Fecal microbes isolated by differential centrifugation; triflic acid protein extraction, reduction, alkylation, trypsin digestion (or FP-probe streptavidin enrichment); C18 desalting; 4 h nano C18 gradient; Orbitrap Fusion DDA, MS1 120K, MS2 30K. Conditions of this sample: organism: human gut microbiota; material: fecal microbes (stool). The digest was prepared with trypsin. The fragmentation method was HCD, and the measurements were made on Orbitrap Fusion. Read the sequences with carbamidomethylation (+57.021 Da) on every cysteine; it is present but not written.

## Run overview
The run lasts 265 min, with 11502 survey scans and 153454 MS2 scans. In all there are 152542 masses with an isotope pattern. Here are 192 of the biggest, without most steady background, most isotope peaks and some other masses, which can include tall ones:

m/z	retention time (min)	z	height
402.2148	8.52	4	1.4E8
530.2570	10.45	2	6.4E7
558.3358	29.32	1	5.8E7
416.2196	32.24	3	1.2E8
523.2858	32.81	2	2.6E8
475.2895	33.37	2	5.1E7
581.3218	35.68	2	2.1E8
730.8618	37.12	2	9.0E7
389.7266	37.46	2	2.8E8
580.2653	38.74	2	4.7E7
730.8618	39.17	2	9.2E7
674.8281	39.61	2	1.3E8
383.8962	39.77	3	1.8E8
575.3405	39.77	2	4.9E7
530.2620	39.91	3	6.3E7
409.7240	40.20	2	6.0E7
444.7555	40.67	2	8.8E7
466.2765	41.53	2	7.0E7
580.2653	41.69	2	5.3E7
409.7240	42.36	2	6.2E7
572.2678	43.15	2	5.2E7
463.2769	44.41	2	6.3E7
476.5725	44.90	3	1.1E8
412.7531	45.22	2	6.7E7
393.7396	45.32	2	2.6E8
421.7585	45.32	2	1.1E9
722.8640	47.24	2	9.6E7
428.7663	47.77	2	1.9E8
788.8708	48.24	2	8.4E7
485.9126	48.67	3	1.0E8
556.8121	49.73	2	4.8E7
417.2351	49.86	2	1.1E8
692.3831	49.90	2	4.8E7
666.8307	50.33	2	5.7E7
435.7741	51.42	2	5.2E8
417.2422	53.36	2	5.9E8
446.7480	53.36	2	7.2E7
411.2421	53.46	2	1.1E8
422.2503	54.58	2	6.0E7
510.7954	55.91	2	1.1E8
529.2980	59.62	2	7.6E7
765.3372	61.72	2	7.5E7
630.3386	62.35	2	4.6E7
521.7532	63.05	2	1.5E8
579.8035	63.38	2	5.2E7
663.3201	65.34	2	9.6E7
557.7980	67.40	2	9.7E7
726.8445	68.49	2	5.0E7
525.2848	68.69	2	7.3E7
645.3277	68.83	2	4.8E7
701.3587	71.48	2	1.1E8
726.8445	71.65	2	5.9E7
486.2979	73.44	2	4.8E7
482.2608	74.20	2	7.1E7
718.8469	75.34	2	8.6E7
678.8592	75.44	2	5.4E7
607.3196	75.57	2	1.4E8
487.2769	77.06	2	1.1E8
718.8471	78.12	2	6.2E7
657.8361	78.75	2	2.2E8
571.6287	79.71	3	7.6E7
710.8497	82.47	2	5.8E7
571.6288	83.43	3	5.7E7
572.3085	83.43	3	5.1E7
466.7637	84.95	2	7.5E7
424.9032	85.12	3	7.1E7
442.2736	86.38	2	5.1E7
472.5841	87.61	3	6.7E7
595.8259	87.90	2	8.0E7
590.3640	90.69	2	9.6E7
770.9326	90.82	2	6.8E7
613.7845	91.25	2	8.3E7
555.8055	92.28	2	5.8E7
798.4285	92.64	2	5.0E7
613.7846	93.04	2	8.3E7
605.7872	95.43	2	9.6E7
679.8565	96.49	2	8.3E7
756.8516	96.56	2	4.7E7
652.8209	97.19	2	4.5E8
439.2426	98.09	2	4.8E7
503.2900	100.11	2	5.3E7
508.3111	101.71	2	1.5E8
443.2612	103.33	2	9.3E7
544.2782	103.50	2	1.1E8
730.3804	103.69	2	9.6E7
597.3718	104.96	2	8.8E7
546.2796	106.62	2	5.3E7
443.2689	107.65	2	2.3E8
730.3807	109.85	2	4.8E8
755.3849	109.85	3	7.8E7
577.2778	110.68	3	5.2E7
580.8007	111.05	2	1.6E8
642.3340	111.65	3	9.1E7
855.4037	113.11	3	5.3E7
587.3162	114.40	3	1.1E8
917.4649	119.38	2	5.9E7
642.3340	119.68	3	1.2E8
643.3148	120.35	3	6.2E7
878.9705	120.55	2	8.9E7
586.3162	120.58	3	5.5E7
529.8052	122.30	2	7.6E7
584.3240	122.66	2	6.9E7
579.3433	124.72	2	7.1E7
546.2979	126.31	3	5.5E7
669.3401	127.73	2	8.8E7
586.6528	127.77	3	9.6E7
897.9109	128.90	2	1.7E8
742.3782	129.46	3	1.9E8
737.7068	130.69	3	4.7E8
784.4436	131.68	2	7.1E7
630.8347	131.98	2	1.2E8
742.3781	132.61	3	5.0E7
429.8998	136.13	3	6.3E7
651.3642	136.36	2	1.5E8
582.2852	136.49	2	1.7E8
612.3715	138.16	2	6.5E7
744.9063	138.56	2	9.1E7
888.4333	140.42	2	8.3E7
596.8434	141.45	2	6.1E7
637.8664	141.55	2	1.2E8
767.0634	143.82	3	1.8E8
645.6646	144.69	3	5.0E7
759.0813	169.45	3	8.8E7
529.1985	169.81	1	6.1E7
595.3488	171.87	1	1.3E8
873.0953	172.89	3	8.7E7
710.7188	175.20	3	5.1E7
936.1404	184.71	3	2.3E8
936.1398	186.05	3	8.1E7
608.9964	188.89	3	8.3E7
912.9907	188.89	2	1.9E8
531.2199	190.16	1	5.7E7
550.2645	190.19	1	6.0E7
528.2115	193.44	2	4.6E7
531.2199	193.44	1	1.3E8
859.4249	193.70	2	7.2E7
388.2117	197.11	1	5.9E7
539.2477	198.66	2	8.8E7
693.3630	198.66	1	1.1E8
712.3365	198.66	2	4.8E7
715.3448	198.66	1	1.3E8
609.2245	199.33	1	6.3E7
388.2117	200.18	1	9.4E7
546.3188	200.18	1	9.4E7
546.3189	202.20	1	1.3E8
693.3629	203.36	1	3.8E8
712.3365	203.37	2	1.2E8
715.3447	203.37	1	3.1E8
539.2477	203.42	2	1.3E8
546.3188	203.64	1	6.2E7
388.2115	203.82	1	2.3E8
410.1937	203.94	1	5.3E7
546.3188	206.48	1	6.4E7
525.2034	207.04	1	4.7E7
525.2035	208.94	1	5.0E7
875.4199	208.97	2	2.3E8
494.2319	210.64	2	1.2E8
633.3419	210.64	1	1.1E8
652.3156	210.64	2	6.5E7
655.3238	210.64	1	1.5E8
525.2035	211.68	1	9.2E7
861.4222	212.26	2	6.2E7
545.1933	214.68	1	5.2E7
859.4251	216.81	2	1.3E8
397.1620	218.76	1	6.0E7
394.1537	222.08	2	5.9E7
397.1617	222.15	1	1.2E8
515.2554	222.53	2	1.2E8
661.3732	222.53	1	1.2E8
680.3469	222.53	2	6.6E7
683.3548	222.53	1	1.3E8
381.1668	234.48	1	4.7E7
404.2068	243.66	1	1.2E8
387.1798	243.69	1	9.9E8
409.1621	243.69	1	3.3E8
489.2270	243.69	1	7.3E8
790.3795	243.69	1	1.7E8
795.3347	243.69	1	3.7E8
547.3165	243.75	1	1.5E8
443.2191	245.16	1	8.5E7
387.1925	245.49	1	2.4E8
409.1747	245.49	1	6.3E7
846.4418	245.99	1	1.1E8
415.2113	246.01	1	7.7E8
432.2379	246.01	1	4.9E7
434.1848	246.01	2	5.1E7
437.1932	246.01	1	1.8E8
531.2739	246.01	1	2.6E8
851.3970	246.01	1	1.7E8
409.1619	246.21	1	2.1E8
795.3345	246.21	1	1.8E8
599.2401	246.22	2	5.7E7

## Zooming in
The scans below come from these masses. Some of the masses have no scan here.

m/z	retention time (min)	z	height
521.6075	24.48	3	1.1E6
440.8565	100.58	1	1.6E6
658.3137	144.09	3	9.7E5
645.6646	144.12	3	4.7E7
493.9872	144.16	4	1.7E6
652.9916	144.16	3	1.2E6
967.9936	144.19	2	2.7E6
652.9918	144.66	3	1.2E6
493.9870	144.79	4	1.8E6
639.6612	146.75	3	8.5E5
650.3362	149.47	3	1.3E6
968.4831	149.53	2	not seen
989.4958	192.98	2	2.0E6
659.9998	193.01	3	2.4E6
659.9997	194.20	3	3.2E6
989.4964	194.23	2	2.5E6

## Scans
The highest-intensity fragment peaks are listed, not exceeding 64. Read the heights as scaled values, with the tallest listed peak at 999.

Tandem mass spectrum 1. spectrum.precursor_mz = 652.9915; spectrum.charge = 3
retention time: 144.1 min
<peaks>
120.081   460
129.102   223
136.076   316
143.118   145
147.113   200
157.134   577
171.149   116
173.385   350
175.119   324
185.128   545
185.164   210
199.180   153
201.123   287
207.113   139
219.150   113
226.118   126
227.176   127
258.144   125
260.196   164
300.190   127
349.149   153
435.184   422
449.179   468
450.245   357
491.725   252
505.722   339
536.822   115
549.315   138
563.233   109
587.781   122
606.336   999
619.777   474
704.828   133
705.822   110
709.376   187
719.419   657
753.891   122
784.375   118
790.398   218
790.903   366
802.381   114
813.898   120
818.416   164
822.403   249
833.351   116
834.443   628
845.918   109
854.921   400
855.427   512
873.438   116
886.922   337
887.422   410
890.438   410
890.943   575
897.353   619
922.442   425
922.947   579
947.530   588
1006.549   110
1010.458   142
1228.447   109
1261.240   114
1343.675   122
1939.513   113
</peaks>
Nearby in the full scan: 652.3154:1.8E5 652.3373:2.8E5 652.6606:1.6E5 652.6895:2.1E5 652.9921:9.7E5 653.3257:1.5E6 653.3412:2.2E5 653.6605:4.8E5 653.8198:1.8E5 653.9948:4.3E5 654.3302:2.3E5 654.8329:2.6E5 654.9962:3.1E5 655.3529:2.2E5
First choice: IAEYM[+15.9949]NHLIDIGVAGFR and a sodium ion in place of a proton (+21.982 Da), position not fixed by the fragments 85% / none of these 15%
Annotated peaks: 120.081 -> immonium F, 136.076 -> immonium Y, 157.134 -> a2, 175.119 -> y1, 185.128 -> b2, 199.180 -> internal LI-CO, 227.176 -> internal LI, 449.179 -> b7++, 450.245 -> y4, 505.722 -> b8++, 549.315 -> y5, 606.336 -> y6, 619.777 -> b10++, 704.828 -> b12++, 719.419 -> y7, 833.351 -> b7-CH4SO, 834.443 -> y8, 854.921 -> y15-CH4SO++, 855.427 -> y15-CH4SO++ M+1, 886.922 -> y15++, 887.422 -> y15++ M+1, 890.438 -> y16-CH4SO++, 890.943 -> y16-CH4SO++ M+1, 897.353 -> b7, 922.442 -> y16++, 922.947 -> y16++ M+1, 947.530 -> y9

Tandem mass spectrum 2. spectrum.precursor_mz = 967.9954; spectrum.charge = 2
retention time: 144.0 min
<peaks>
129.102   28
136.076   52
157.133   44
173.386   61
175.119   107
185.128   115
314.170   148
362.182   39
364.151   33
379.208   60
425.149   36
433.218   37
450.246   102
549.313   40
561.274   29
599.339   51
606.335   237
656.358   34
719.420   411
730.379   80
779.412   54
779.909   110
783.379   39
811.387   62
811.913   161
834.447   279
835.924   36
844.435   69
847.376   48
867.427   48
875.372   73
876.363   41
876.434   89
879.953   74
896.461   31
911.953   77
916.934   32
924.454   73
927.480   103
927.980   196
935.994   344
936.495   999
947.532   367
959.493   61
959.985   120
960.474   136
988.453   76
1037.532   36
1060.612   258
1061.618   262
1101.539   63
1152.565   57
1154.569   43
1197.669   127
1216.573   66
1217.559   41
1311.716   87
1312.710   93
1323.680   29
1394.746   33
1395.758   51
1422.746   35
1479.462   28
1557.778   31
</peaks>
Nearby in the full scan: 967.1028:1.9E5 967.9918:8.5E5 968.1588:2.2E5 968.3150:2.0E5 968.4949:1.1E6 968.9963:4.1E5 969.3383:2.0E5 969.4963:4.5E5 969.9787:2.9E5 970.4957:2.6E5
Compared with scan 1, this peptide measures about 21.98 Da lighter. Recurring here: scan 1's b2, y1, y4, y5, y6, y7, y8 and y9. Moved by the same mass: that scan's b7 to 875.372.
First choice: IAEYM[+15.9949]NHLIDIGVAGFR 99%
Annotated peaks: 136.076 -> immonium Y, 157.133 -> a2, 175.119 -> y1, 185.128 -> b2, 314.170 -> b3, 362.182 -> y3-NH3, 364.151 -> internal AEY, 379.208 -> y3, 425.149 -> internal YM[+15.9949]N, 433.218 -> y4-NH3, 450.246 -> y4, 549.313 -> y5, 599.339 -> y11++, 606.335 -> y6, 656.358 -> y12++, 719.420 -> y7, 834.447 -> y8, 847.376 -> a7, 875.372 -> b7, 924.454 -> b8-CH4SO, 935.994 -> precursor-CH4SO++, 947.532 -> y9, 988.453 -> b8, 1060.612 -> y10, 1061.618 -> y10 M+1, 1101.539 -> b9, 1152.565 -> b10-CH4SO, 1197.669 -> y11, 1216.573 -> b10, 1311.716 -> y12, 1312.710 -> y12 M+1, 1394.746 -> y13-CH4SO, 1395.758 -> y13-CH4SO M+1

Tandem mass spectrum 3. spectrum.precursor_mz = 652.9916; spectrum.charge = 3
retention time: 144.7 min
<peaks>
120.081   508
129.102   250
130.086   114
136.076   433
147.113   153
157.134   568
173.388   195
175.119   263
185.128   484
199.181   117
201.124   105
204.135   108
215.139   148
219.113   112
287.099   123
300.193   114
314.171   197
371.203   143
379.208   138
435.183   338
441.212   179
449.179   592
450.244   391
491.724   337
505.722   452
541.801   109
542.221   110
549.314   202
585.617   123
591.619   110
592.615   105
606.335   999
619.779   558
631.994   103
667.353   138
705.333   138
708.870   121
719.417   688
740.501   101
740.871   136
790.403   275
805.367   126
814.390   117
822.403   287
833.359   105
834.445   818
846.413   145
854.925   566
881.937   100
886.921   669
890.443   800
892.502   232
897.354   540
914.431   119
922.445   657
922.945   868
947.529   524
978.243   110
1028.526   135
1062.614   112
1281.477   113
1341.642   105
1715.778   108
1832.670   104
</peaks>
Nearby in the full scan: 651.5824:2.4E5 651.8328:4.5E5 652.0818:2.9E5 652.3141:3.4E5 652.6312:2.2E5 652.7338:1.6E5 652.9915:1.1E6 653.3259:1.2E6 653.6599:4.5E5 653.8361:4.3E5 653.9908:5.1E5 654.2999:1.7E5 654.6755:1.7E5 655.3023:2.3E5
The same neutral mass and time as scan 1, whose y4, y5, y6, y7, y8, y9, y15++ and y16++ recur. So it is probably the same peptide, although on its own this scan gives no match.
First choice: no confident match

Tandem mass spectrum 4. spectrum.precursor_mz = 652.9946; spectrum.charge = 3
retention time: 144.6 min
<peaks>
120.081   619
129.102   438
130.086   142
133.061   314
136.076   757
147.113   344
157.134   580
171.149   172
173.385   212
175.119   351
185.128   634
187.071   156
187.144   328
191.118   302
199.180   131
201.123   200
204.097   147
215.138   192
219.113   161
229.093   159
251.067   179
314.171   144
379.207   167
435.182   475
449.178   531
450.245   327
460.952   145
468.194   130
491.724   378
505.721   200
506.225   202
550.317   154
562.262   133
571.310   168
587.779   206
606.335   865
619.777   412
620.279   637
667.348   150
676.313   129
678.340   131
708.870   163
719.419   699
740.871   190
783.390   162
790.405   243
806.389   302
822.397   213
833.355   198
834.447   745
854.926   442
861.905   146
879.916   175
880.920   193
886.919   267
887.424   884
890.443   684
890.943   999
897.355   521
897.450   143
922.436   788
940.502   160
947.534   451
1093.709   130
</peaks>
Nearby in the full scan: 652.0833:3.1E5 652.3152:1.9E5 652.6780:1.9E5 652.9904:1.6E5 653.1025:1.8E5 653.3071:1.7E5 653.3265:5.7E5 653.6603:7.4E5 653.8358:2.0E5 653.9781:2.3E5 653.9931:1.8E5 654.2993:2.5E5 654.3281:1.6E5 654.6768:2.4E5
First choice: no reliable match

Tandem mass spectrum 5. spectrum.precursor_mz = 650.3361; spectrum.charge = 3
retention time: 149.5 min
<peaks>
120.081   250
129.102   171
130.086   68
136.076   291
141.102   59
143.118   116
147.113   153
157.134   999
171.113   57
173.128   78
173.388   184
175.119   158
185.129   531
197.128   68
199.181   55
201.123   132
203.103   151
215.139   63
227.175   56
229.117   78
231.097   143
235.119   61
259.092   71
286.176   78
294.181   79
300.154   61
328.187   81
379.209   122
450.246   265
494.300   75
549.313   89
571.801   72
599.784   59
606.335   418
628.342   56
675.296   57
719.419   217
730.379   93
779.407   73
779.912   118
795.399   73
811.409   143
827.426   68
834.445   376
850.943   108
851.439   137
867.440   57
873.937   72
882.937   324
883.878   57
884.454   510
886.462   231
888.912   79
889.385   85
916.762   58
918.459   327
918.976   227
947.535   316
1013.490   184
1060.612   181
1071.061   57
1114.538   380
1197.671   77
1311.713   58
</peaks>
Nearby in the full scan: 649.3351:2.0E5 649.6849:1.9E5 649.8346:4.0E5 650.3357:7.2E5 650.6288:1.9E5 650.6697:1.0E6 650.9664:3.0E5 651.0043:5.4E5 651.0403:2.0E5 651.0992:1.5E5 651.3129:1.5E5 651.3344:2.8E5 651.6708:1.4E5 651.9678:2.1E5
Against scan 2, this peptide measures about 14.01 Da heavier. Recurring here: scan 2's y5, y6, y7, y8, y9, y10, y11 and y12. Shifted by that mass: that scan's b3 to 328.187, b7 to 889.385.
First choice: IAE[+14.0157]YM[+15.9949]NHLIDIGVAGFR 90%
Annotated peaks: 120.081 -> immonium F, 136.076 -> immonium Y, 143.118 -> internal IG-CO, 157.134 -> a2, 171.113 -> internal IG, 175.119 -> y1, 185.129 -> b2, 199.181 -> internal LI-CO, 201.123 -> internal ID-CO, 227.175 -> internal LI, 229.117 -> internal ID, 328.187 -> b3, 379.209 -> y3, 450.246 -> y4, 549.313 -> y5, 606.335 -> y6, 719.419 -> y7, 779.407 -> y14-CH4SO++, 779.912 -> y14-CH4SO++ M+1, 811.409 -> y14++, 834.445 -> y8, 850.943 -> y15-CH4SO++, 851.439 -> y15-CH4SO++ M+1, 873.937 -> y15-H2O++, 882.937 -> y15++, 886.462 -> y16-CH4SO++, 889.385 -> b7, 918.459 -> y16++, 947.535 -> y9, 1060.612 -> y10, 1197.671 -> y11, 1311.713 -> y12

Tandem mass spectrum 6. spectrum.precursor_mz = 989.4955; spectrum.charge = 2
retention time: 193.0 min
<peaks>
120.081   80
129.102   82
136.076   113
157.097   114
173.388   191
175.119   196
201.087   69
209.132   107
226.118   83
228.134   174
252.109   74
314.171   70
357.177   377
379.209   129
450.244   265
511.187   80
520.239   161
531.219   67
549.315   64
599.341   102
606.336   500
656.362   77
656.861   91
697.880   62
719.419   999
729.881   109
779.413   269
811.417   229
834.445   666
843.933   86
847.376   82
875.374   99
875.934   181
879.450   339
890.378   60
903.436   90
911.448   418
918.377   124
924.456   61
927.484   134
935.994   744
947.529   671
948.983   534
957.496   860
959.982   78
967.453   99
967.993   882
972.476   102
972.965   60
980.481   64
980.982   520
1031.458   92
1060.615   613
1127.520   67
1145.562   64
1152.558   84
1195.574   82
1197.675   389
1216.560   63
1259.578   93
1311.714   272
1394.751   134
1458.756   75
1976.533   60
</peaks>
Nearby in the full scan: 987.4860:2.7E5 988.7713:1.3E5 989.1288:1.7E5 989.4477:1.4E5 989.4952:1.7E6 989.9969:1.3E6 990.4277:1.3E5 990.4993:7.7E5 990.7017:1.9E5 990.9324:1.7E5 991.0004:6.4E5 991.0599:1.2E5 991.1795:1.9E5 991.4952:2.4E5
Compared with scan 2, this peptide measures about 43.00 Da heavier. Recurring here: scan 2's y7, y8, y9, y10, y11, y11++, y12 and y12++. Shifted by that mass: scan 2's b2 to 228.134, b3 to 357.177, b7 to 918.377, b8 to 1031.458, b10 to 1259.578.
First choice: [+43.0058]-IAEYM[+15.9949]NHLIDIGVAGFR 90%
Annotated peaks: 120.081 -> immonium F, 129.102 -> a1, 136.076 -> immonium Y, 157.097 -> b1, 175.119 -> y1, 201.087 -> internal AE, 228.134 -> b2, 252.109 -> internal NH, 357.177 -> b3, 379.209 -> y3, 450.244 -> y4, 511.187 -> internal AEYM[+15.9949], 520.239 -> b4, 549.315 -> y5, 599.341 -> y11++, 606.336 -> y6, 656.362 -> y12++, 656.861 -> y12++ M+1, 697.880 -> y13-CH4SO++, 719.419 -> y7, 729.881 -> y13++, 779.413 -> y14-CH4SO++, 811.417 -> y14++, 834.445 -> y8, 843.933 -> y15-CH4SO++, 875.934 -> y15++, 879.450 -> y16-CH4SO++, 890.378 -> a7, 911.448 -> y16++, 918.377 -> b7, 947.529 -> y9, 957.496 -> precursor-CH4SO++, 980.481 -> precursor-H2O++, 980.982 -> precursor-NH3++, 1031.458 -> b8, 1060.615 -> y10, 1127.520 -> b9-NH3, 1195.574 -> b10-CH4SO, 1197.675 -> y11, 1259.578 -> b10, 1311.714 -> y12, 1394.751 -> y13-CH4SO, 1458.756 -> y13

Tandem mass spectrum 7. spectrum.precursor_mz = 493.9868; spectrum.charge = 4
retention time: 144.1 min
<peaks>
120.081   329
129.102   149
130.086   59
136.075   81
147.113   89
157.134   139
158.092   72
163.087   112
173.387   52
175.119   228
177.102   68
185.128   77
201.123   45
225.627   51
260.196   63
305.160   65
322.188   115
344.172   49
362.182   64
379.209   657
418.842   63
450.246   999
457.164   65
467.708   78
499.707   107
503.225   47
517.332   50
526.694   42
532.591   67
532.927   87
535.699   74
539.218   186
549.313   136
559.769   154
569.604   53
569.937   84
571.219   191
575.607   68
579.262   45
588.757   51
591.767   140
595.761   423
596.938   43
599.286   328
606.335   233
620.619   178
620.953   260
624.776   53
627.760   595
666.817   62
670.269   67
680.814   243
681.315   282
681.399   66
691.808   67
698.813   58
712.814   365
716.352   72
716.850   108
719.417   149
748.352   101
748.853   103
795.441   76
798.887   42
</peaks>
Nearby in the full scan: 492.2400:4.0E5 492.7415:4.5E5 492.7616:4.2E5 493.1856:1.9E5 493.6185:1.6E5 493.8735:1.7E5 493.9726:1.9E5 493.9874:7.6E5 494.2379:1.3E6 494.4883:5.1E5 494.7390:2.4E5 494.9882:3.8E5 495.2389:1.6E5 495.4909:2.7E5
Relative to scan 2, this peptide measures about 37.94 Da heavier. Shared peaks include scan 2's b2, y1, y3, y4, y5, y6 and y7.
First choice: IAEYM[+15.9949]NHLIDIGVAGFR + a calcium ion in place of two protons (+37.947 Da) (site open) 85% / none of these 15%
Annotated peaks: 120.081 -> immonium F, 136.075 -> immonium Y, 157.134 -> a2, 158.092 -> y1-NH3, 175.119 -> y1, 185.128 -> b2, 225.627 -> y4++, 305.160 -> y2-NH3, 322.188 -> y2, 362.182 -> y3-NH3, 379.209 -> y3, 450.246 -> y4, 549.313 -> y5, 596.938 -> y15+++, 606.335 -> y6, 620.619 -> y16+++, 620.953 -> y16+++ M+1, 627.760 -> b10++, 666.817 -> y12-NH3++, 712.814 -> b12++, 716.850 -> y13-CH4SO++, 719.417 -> y7, 748.853 -> y13++

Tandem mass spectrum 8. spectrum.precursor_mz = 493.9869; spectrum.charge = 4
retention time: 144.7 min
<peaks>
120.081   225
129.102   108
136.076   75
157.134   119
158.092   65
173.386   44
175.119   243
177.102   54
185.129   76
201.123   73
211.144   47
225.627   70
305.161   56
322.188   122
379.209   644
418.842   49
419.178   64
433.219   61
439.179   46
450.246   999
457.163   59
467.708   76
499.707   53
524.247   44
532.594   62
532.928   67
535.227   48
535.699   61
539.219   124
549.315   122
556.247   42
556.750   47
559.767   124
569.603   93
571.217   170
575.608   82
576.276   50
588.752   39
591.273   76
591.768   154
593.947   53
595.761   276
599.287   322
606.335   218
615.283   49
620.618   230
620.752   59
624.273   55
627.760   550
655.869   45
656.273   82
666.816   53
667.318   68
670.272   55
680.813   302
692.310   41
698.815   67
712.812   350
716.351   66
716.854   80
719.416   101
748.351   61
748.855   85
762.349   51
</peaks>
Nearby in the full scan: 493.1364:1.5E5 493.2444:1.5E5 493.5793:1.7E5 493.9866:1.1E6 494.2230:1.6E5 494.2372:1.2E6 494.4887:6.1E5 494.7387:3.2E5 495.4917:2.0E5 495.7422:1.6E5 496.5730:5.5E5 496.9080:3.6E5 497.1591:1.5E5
First choice: unassigned

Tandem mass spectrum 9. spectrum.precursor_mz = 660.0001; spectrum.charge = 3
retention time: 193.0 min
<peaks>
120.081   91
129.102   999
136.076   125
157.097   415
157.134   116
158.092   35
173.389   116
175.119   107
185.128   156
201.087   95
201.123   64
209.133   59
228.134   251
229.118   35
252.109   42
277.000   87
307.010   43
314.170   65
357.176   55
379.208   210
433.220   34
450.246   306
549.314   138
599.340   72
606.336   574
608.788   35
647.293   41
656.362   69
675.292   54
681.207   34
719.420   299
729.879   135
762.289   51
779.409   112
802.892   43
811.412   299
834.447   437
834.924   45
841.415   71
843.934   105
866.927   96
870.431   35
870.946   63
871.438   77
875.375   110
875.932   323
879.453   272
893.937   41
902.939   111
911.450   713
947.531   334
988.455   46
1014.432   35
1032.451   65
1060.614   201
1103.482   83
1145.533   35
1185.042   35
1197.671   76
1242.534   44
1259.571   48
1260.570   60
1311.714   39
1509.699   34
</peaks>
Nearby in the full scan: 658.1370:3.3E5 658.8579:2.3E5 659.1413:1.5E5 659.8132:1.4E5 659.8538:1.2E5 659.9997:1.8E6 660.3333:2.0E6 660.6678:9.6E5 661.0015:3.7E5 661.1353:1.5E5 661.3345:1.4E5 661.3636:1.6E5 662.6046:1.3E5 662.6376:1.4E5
Same neutral mass as scan 6, in a different charge state and at about the same time. The peaks in common include scan 6's y11, y11++, y12, y12++, y13++, y14++, y15++ and y16++.
First choice: [+43.0058]-IAEYM[+15.9949]NHLIDIGVAGFR 85% / none of these 15%
Annotated peaks: 120.081 -> immonium F, 129.102 -> a1, 136.076 -> immonium Y, 157.097 -> b1, 158.092 -> y1-NH3, 175.119 -> y1, 201.087 -> internal AE, 201.123 -> internal ID-CO, 228.134 -> b2, 229.118 -> internal ID, 252.109 -> internal NH, 357.176 -> b3, 379.208 -> y3, 433.220 -> y4-NH3, 450.246 -> y4, 549.314 -> y5, 599.340 -> y11++, 606.336 -> y6, 656.362 -> y12++, 719.420 -> y7, 729.879 -> y13++, 779.409 -> y14-CH4SO++, 802.892 -> y14-NH3++, 811.412 -> y14++, 834.447 -> y8, 843.934 -> y15-CH4SO++, 866.927 -> y15-H2O++, 875.932 -> y15++, 879.453 -> y16-CH4SO++, 902.939 -> y16-NH3++, 911.450 -> y16++, 947.531 -> y9, 1014.432 -> b8-NH3, 1060.614 -> y10, 1197.671 -> y11, 1242.534 -> b10-NH3, 1259.571 -> b10, 1260.570 -> b10 M+1, 1311.714 -> y12

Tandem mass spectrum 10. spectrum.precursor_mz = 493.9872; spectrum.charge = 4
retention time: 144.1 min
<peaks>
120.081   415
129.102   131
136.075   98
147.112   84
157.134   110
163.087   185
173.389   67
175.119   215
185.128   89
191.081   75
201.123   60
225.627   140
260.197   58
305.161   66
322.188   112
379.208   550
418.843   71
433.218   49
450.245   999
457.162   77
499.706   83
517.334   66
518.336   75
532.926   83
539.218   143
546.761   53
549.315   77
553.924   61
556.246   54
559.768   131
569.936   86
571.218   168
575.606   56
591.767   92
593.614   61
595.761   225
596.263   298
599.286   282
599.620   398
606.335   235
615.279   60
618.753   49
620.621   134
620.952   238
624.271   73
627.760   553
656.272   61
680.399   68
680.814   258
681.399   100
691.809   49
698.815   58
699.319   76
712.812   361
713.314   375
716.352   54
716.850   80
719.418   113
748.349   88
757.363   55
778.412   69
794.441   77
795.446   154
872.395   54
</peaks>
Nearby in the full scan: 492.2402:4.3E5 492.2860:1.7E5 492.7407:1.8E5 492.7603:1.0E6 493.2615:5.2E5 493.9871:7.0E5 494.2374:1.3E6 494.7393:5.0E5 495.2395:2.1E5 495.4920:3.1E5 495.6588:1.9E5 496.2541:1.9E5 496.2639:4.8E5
First choice: unknown

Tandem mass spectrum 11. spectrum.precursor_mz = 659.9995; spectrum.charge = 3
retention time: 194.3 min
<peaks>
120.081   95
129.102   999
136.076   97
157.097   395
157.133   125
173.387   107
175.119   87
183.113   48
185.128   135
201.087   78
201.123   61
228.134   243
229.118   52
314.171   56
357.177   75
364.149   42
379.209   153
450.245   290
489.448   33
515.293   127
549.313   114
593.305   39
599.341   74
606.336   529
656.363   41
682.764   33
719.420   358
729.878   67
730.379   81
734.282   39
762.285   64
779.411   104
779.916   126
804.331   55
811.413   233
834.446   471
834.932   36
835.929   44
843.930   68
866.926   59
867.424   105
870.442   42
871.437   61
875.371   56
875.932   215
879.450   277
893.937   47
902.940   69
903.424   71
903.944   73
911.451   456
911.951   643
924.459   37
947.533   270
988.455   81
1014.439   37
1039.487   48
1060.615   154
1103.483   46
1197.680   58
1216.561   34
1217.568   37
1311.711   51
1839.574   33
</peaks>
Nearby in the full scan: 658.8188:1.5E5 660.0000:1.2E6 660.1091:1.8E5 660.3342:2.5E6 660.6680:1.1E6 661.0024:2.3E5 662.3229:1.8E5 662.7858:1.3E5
The same neutral mass as scan 6, in a different charge state. The peaks in common include that scan's y11, y11++, y12, y12++, y13++, y14++, y15++ and y16++.
First choice: [+43.0058]-IAEYM[+15.9949]NHLIDIGVAGFR 85% / none of these 15%
Annotated peaks: 120.081 -> immonium F, 129.102 -> a1, 136.076 -> immonium Y, 157.097 -> b1, 175.119 -> y1, 201.087 -> internal AE, 201.123 -> internal ID-CO, 228.134 -> b2, 229.118 -> internal ID, 357.177 -> b3, 364.149 -> internal AEY, 379.209 -> y3, 450.245 -> y4, 549.313 -> y5, 599.341 -> y11++, 606.336 -> y6, 656.363 -> y12++, 719.420 -> y7, 729.878 -> y13++, 730.379 -> y13++ M+1, 779.411 -> y14-CH4SO++, 779.916 -> y14-CH4SO++ M+1, 811.413 -> y14++, 834.446 -> y8, 843.930 -> y15-CH4SO++, 866.926 -> y15-H2O++, 867.424 -> y15-NH3++, 875.932 -> y15++, 879.450 -> y16-CH4SO++, 902.940 -> y16-NH3++, 911.451 -> y16++, 911.951 -> y16++ M+1, 947.533 -> y9, 1014.439 -> b8-NH3, 1060.615 -> y10, 1197.680 -> y11, 1311.711 -> y12

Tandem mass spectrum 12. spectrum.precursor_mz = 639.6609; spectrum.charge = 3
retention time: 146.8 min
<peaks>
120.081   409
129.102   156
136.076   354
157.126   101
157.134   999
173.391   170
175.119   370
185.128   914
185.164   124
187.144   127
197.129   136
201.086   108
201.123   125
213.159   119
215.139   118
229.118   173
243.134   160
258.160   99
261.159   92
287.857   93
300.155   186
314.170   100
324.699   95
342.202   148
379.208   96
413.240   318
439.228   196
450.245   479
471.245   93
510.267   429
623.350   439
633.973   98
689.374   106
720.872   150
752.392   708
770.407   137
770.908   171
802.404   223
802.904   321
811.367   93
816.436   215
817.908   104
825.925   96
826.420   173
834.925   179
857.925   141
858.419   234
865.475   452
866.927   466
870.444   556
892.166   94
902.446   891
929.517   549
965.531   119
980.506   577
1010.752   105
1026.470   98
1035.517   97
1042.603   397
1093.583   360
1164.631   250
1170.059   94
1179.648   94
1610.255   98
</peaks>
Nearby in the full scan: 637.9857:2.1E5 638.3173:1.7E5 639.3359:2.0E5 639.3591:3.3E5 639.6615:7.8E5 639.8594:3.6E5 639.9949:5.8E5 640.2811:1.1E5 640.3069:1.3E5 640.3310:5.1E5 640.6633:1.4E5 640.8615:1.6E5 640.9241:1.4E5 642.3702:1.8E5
Relative to scan 2, this peptide measures about 18.02 Da lighter. Shared peaks include that scan's b2, b3, y1, y3 and y4. Shifted by that mass: scan 2's y8 to 816.436, y9 to 929.517, y10 to 1042.603.
First choice: IAEYM[+15.9949]NHLID[-18.0106]IGVAGFR 80% / none of these 20%
Annotated peaks: 120.081 -> immonium F, 136.076 -> immonium Y, 157.134 -> a2, 175.119 -> y1, 185.128 -> b2, 201.086 -> internal AE, 314.170 -> b3, 379.208 -> y3, 450.245 -> y4, 720.872 -> y13++, 770.407 -> y14-CH4SO++, 770.908 -> y14-CH4SO++ M+1, 802.404 -> y14++, 802.904 -> y14++ M+1, 811.367 -> b7-CH4SO, 816.436 -> y8, 834.925 -> y15-CH4SO++, 857.925 -> y15-H2O++, 858.419 -> y15-NH3++, 866.927 -> y15++, 870.444 -> y16-CH4SO++, 902.446 -> y16++, 929.517 -> y9, 1042.603 -> y10

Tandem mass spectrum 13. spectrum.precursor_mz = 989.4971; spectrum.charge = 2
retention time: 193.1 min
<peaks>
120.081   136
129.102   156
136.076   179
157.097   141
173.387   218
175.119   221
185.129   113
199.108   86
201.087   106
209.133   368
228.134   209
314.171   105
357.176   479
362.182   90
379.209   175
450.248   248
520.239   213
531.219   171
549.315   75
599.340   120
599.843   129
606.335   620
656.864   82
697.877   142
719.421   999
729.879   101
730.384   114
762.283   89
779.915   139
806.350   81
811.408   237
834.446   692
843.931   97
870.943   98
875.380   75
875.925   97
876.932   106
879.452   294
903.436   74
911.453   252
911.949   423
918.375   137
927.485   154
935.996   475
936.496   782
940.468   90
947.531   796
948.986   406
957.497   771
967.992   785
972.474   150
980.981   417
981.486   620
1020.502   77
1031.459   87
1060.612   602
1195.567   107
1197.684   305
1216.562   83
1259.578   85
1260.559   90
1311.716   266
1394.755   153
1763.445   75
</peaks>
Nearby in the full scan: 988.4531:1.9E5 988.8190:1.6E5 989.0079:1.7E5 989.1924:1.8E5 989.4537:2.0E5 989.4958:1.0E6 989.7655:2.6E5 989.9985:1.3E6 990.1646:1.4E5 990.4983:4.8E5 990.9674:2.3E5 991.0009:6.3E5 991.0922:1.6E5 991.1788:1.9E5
Same neutral mass as scan 9, in a different charge state and at about the same time. Recurring here: that scan's y10, y11, y11++, y12, y13++, y14++, y15++ and y16++.
First choice: [+43.0058]-IAEYM[+15.9949]NHLIDIGVAGFR 90%
Annotated peaks: 120.081 -> immonium F, 129.102 -> a1, 136.076 -> immonium Y, 157.097 -> b1, 175.119 -> y1, 201.087 -> internal AE, 228.134 -> b2, 357.176 -> b3, 362.182 -> y3-NH3, 379.209 -> y3, 450.248 -> y4, 520.239 -> b4, 549.315 -> y5, 599.340 -> y11++, 599.843 -> y11++ M+1, 606.335 -> y6, 697.877 -> y13-CH4SO++, 719.421 -> y7, 729.879 -> y13++, 730.384 -> y13++ M+1, 811.408 -> y14++, 834.446 -> y8, 843.931 -> y15-CH4SO++, 875.925 -> y15++, 879.452 -> y16-CH4SO++, 911.453 -> y16++, 911.949 -> y16++ M+1, 918.375 -> b7, 947.531 -> y9, 957.497 -> precursor-CH4SO++, 980.981 -> precursor-NH3++, 981.486 -> precursor-NH3++ M+1, 1031.459 -> b8, 1060.612 -> y10, 1195.567 -> b10-CH4SO, 1197.684 -> y11, 1259.578 -> b10, 1311.716 -> y12, 1394.755 -> y13-CH4SO

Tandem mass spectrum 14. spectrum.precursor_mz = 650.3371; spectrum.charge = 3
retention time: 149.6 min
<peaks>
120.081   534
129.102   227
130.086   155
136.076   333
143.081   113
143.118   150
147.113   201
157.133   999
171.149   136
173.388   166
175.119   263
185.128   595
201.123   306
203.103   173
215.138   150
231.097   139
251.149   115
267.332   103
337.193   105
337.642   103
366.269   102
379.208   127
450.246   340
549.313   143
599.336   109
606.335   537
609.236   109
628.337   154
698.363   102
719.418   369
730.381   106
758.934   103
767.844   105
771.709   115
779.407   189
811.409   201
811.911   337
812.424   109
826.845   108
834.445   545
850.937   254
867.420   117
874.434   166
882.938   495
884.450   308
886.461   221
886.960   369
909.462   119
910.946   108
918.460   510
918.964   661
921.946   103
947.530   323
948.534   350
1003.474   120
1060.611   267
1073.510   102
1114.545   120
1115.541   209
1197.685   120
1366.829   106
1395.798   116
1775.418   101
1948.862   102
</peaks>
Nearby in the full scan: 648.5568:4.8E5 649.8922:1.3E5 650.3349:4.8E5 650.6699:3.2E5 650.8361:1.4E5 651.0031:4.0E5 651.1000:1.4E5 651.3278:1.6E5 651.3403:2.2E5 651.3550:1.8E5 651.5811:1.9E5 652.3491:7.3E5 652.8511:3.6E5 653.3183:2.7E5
The same precursor as scan 5 and at about the same time. Shared peaks include scan 5's y6, y7, y8, y9, y10, y14++, y15++ and y16++.
First choice: IAE[+14.0157]YM[+15.9949]NHLIDIGVAGFR 90%
Annotated peaks: 120.081 -> immonium F, 136.076 -> immonium Y, 157.133 -> a2, 175.119 -> y1, 185.128 -> b2, 251.149 -> internal HL, 379.208 -> y3, 450.246 -> y4, 549.313 -> y5, 599.336 -> y11++, 606.335 -> y6, 719.418 -> y7, 779.407 -> y14-CH4SO++, 811.409 -> y14++, 811.911 -> y14++ M+1, 834.445 -> y8, 850.937 -> y15-CH4SO++, 882.938 -> y15++, 886.461 -> y16-CH4SO++, 886.960 -> y16-CH4SO++ M+1, 918.460 -> y16++, 918.964 -> y16++ M+1, 947.530 -> y9, 948.534 -> y9 M+1, 1060.611 -> y10

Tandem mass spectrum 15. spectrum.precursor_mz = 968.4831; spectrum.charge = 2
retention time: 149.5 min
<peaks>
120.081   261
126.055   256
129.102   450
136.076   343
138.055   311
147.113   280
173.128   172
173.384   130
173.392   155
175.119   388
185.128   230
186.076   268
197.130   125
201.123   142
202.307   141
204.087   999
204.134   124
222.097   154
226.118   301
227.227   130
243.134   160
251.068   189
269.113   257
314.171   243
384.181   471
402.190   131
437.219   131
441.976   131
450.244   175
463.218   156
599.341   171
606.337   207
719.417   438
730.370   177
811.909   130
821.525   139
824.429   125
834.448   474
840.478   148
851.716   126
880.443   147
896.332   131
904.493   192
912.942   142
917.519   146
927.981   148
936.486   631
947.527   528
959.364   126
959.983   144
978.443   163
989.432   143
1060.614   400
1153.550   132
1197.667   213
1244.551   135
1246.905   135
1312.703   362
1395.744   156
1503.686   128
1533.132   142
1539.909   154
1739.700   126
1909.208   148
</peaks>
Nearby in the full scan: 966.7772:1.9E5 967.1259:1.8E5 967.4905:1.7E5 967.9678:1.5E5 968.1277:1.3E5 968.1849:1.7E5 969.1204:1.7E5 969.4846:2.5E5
Relative to scan 2, the neutral mass is about 0.98 Da heavier. Recurring here: scan 2's y4, y6, y7, y8, y9, y10, y11 and y11++. Shifted by that mass: scan 2's b8 to 989.432, y12 to 1312.703.
First choice: IAEYM[+15.9949]N[+0.9840]HLIDIGVAGFR 99%
Annotated peaks: 120.081 -> immonium F, 136.076 -> immonium Y, 175.119 -> y1, 185.128 -> b2, 314.171 -> b3, 450.244 -> y4, 599.341 -> y11++, 606.337 -> y6, 719.417 -> y7, 730.370 -> y13++, 811.909 -> y14++, 834.448 -> y8, 936.486 -> precursor-CH4SO++, 947.527 -> y9, 959.983 -> precursor-NH3++, 989.432 -> b8, 1060.614 -> y10, 1153.550 -> b10-CH4SO, 1197.667 -> y11, 1312.703 -> y12, 1395.744 -> y13-CH4SO

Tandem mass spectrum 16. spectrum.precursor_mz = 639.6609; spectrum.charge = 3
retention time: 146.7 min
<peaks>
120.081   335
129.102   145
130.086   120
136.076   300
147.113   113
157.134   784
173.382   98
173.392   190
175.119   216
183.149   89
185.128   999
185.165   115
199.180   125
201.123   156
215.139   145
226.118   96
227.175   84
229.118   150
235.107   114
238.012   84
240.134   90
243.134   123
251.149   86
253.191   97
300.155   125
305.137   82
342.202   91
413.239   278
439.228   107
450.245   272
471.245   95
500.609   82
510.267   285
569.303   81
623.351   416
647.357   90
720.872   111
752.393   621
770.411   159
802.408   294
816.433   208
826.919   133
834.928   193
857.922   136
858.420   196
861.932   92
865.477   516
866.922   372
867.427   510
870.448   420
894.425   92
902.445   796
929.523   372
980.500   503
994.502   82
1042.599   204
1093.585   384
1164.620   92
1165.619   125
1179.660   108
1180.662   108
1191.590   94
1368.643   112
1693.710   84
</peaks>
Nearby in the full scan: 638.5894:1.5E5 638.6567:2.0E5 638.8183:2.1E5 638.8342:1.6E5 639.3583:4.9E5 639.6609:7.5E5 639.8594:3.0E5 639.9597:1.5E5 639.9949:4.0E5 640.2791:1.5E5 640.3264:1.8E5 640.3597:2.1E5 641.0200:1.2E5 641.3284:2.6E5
Against scan 2, this peptide measures about 18.02 Da lighter. The peaks in common include that scan's b2, y1 and y4. Moved by the same mass, divided by the ion's charge: that scan's y8 to 816.433, y9 to 929.523, y10 to 1042.599, y11 to 1179.660, y12++ to 647.357.
First choice: IAEYM[+15.9949]NHLID[-18.0106]IGVAGFR 85% / none of these 15%
Annotated peaks: 120.081 -> immonium F, 136.076 -> immonium Y, 157.134 -> a2, 175.119 -> y1, 185.128 -> b2, 199.180 -> internal LI-CO, 227.175 -> internal LI, 251.149 -> internal HL, 450.245 -> y4, 647.357 -> y12++, 720.872 -> y13++, 802.408 -> y14++, 816.433 -> y8, 834.928 -> y15-CH4SO++, 857.922 -> y15-H2O++, 858.420 -> y15-NH3++, 866.922 -> y15++, 867.427 -> y15++ M+1, 870.448 -> y16-CH4SO++, 902.445 -> y16++, 929.523 -> y9, 1042.599 -> y10, 1179.660 -> y11, 1180.662 -> y11 M+1, 1368.643 -> b12

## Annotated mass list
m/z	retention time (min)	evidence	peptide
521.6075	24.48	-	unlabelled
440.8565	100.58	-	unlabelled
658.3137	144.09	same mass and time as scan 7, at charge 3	IAEYM[+15.9949]NHLIDIGVAGFR plus a calcium ion in place of two protons (+37.947 Da), site not determined
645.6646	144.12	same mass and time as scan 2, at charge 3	IAEYM[+15.9949]NHLIDIGVAGFR
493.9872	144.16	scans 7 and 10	IAEYM[+15.9949]NHLIDIGVAGFR with a calcium ion in place of two protons (+37.947 Da); the site is not settled
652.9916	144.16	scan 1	IAEYM[+15.9949]NHLIDIGVAGFR, carrying a sodium ion in place of a proton (+21.982 Da) at an undetermined site
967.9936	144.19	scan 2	IAEYM[+15.9949]NHLIDIGVAGFR
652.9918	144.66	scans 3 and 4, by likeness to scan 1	IAEYM[+15.9949]NHLIDIGVAGFR with a sodium ion in place of a proton (+21.982 Da); the site is not settled
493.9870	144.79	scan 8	unlabelled
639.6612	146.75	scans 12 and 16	IAEYM[+15.9949]NHLID[-18.0106]IGVAGFR
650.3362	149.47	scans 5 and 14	IAE[+14.0157]YM[+15.9949]NHLIDIGVAGFR
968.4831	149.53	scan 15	IAEYM[+15.9949]N[+0.9840]HLIDIGVAGFR
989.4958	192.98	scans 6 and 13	[+43.0058]-IAEYM[+15.9949]NHLIDIGVAGFR
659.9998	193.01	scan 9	[+43.0058]-IAEYM[+15.9949]NHLIDIGVAGFR
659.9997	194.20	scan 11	[+43.0058]-IAEYM[+15.9949]NHLIDIGVAGFR
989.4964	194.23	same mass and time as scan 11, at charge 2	[+43.0058]-IAEYM[+15.9949]NHLIDIGVAGFR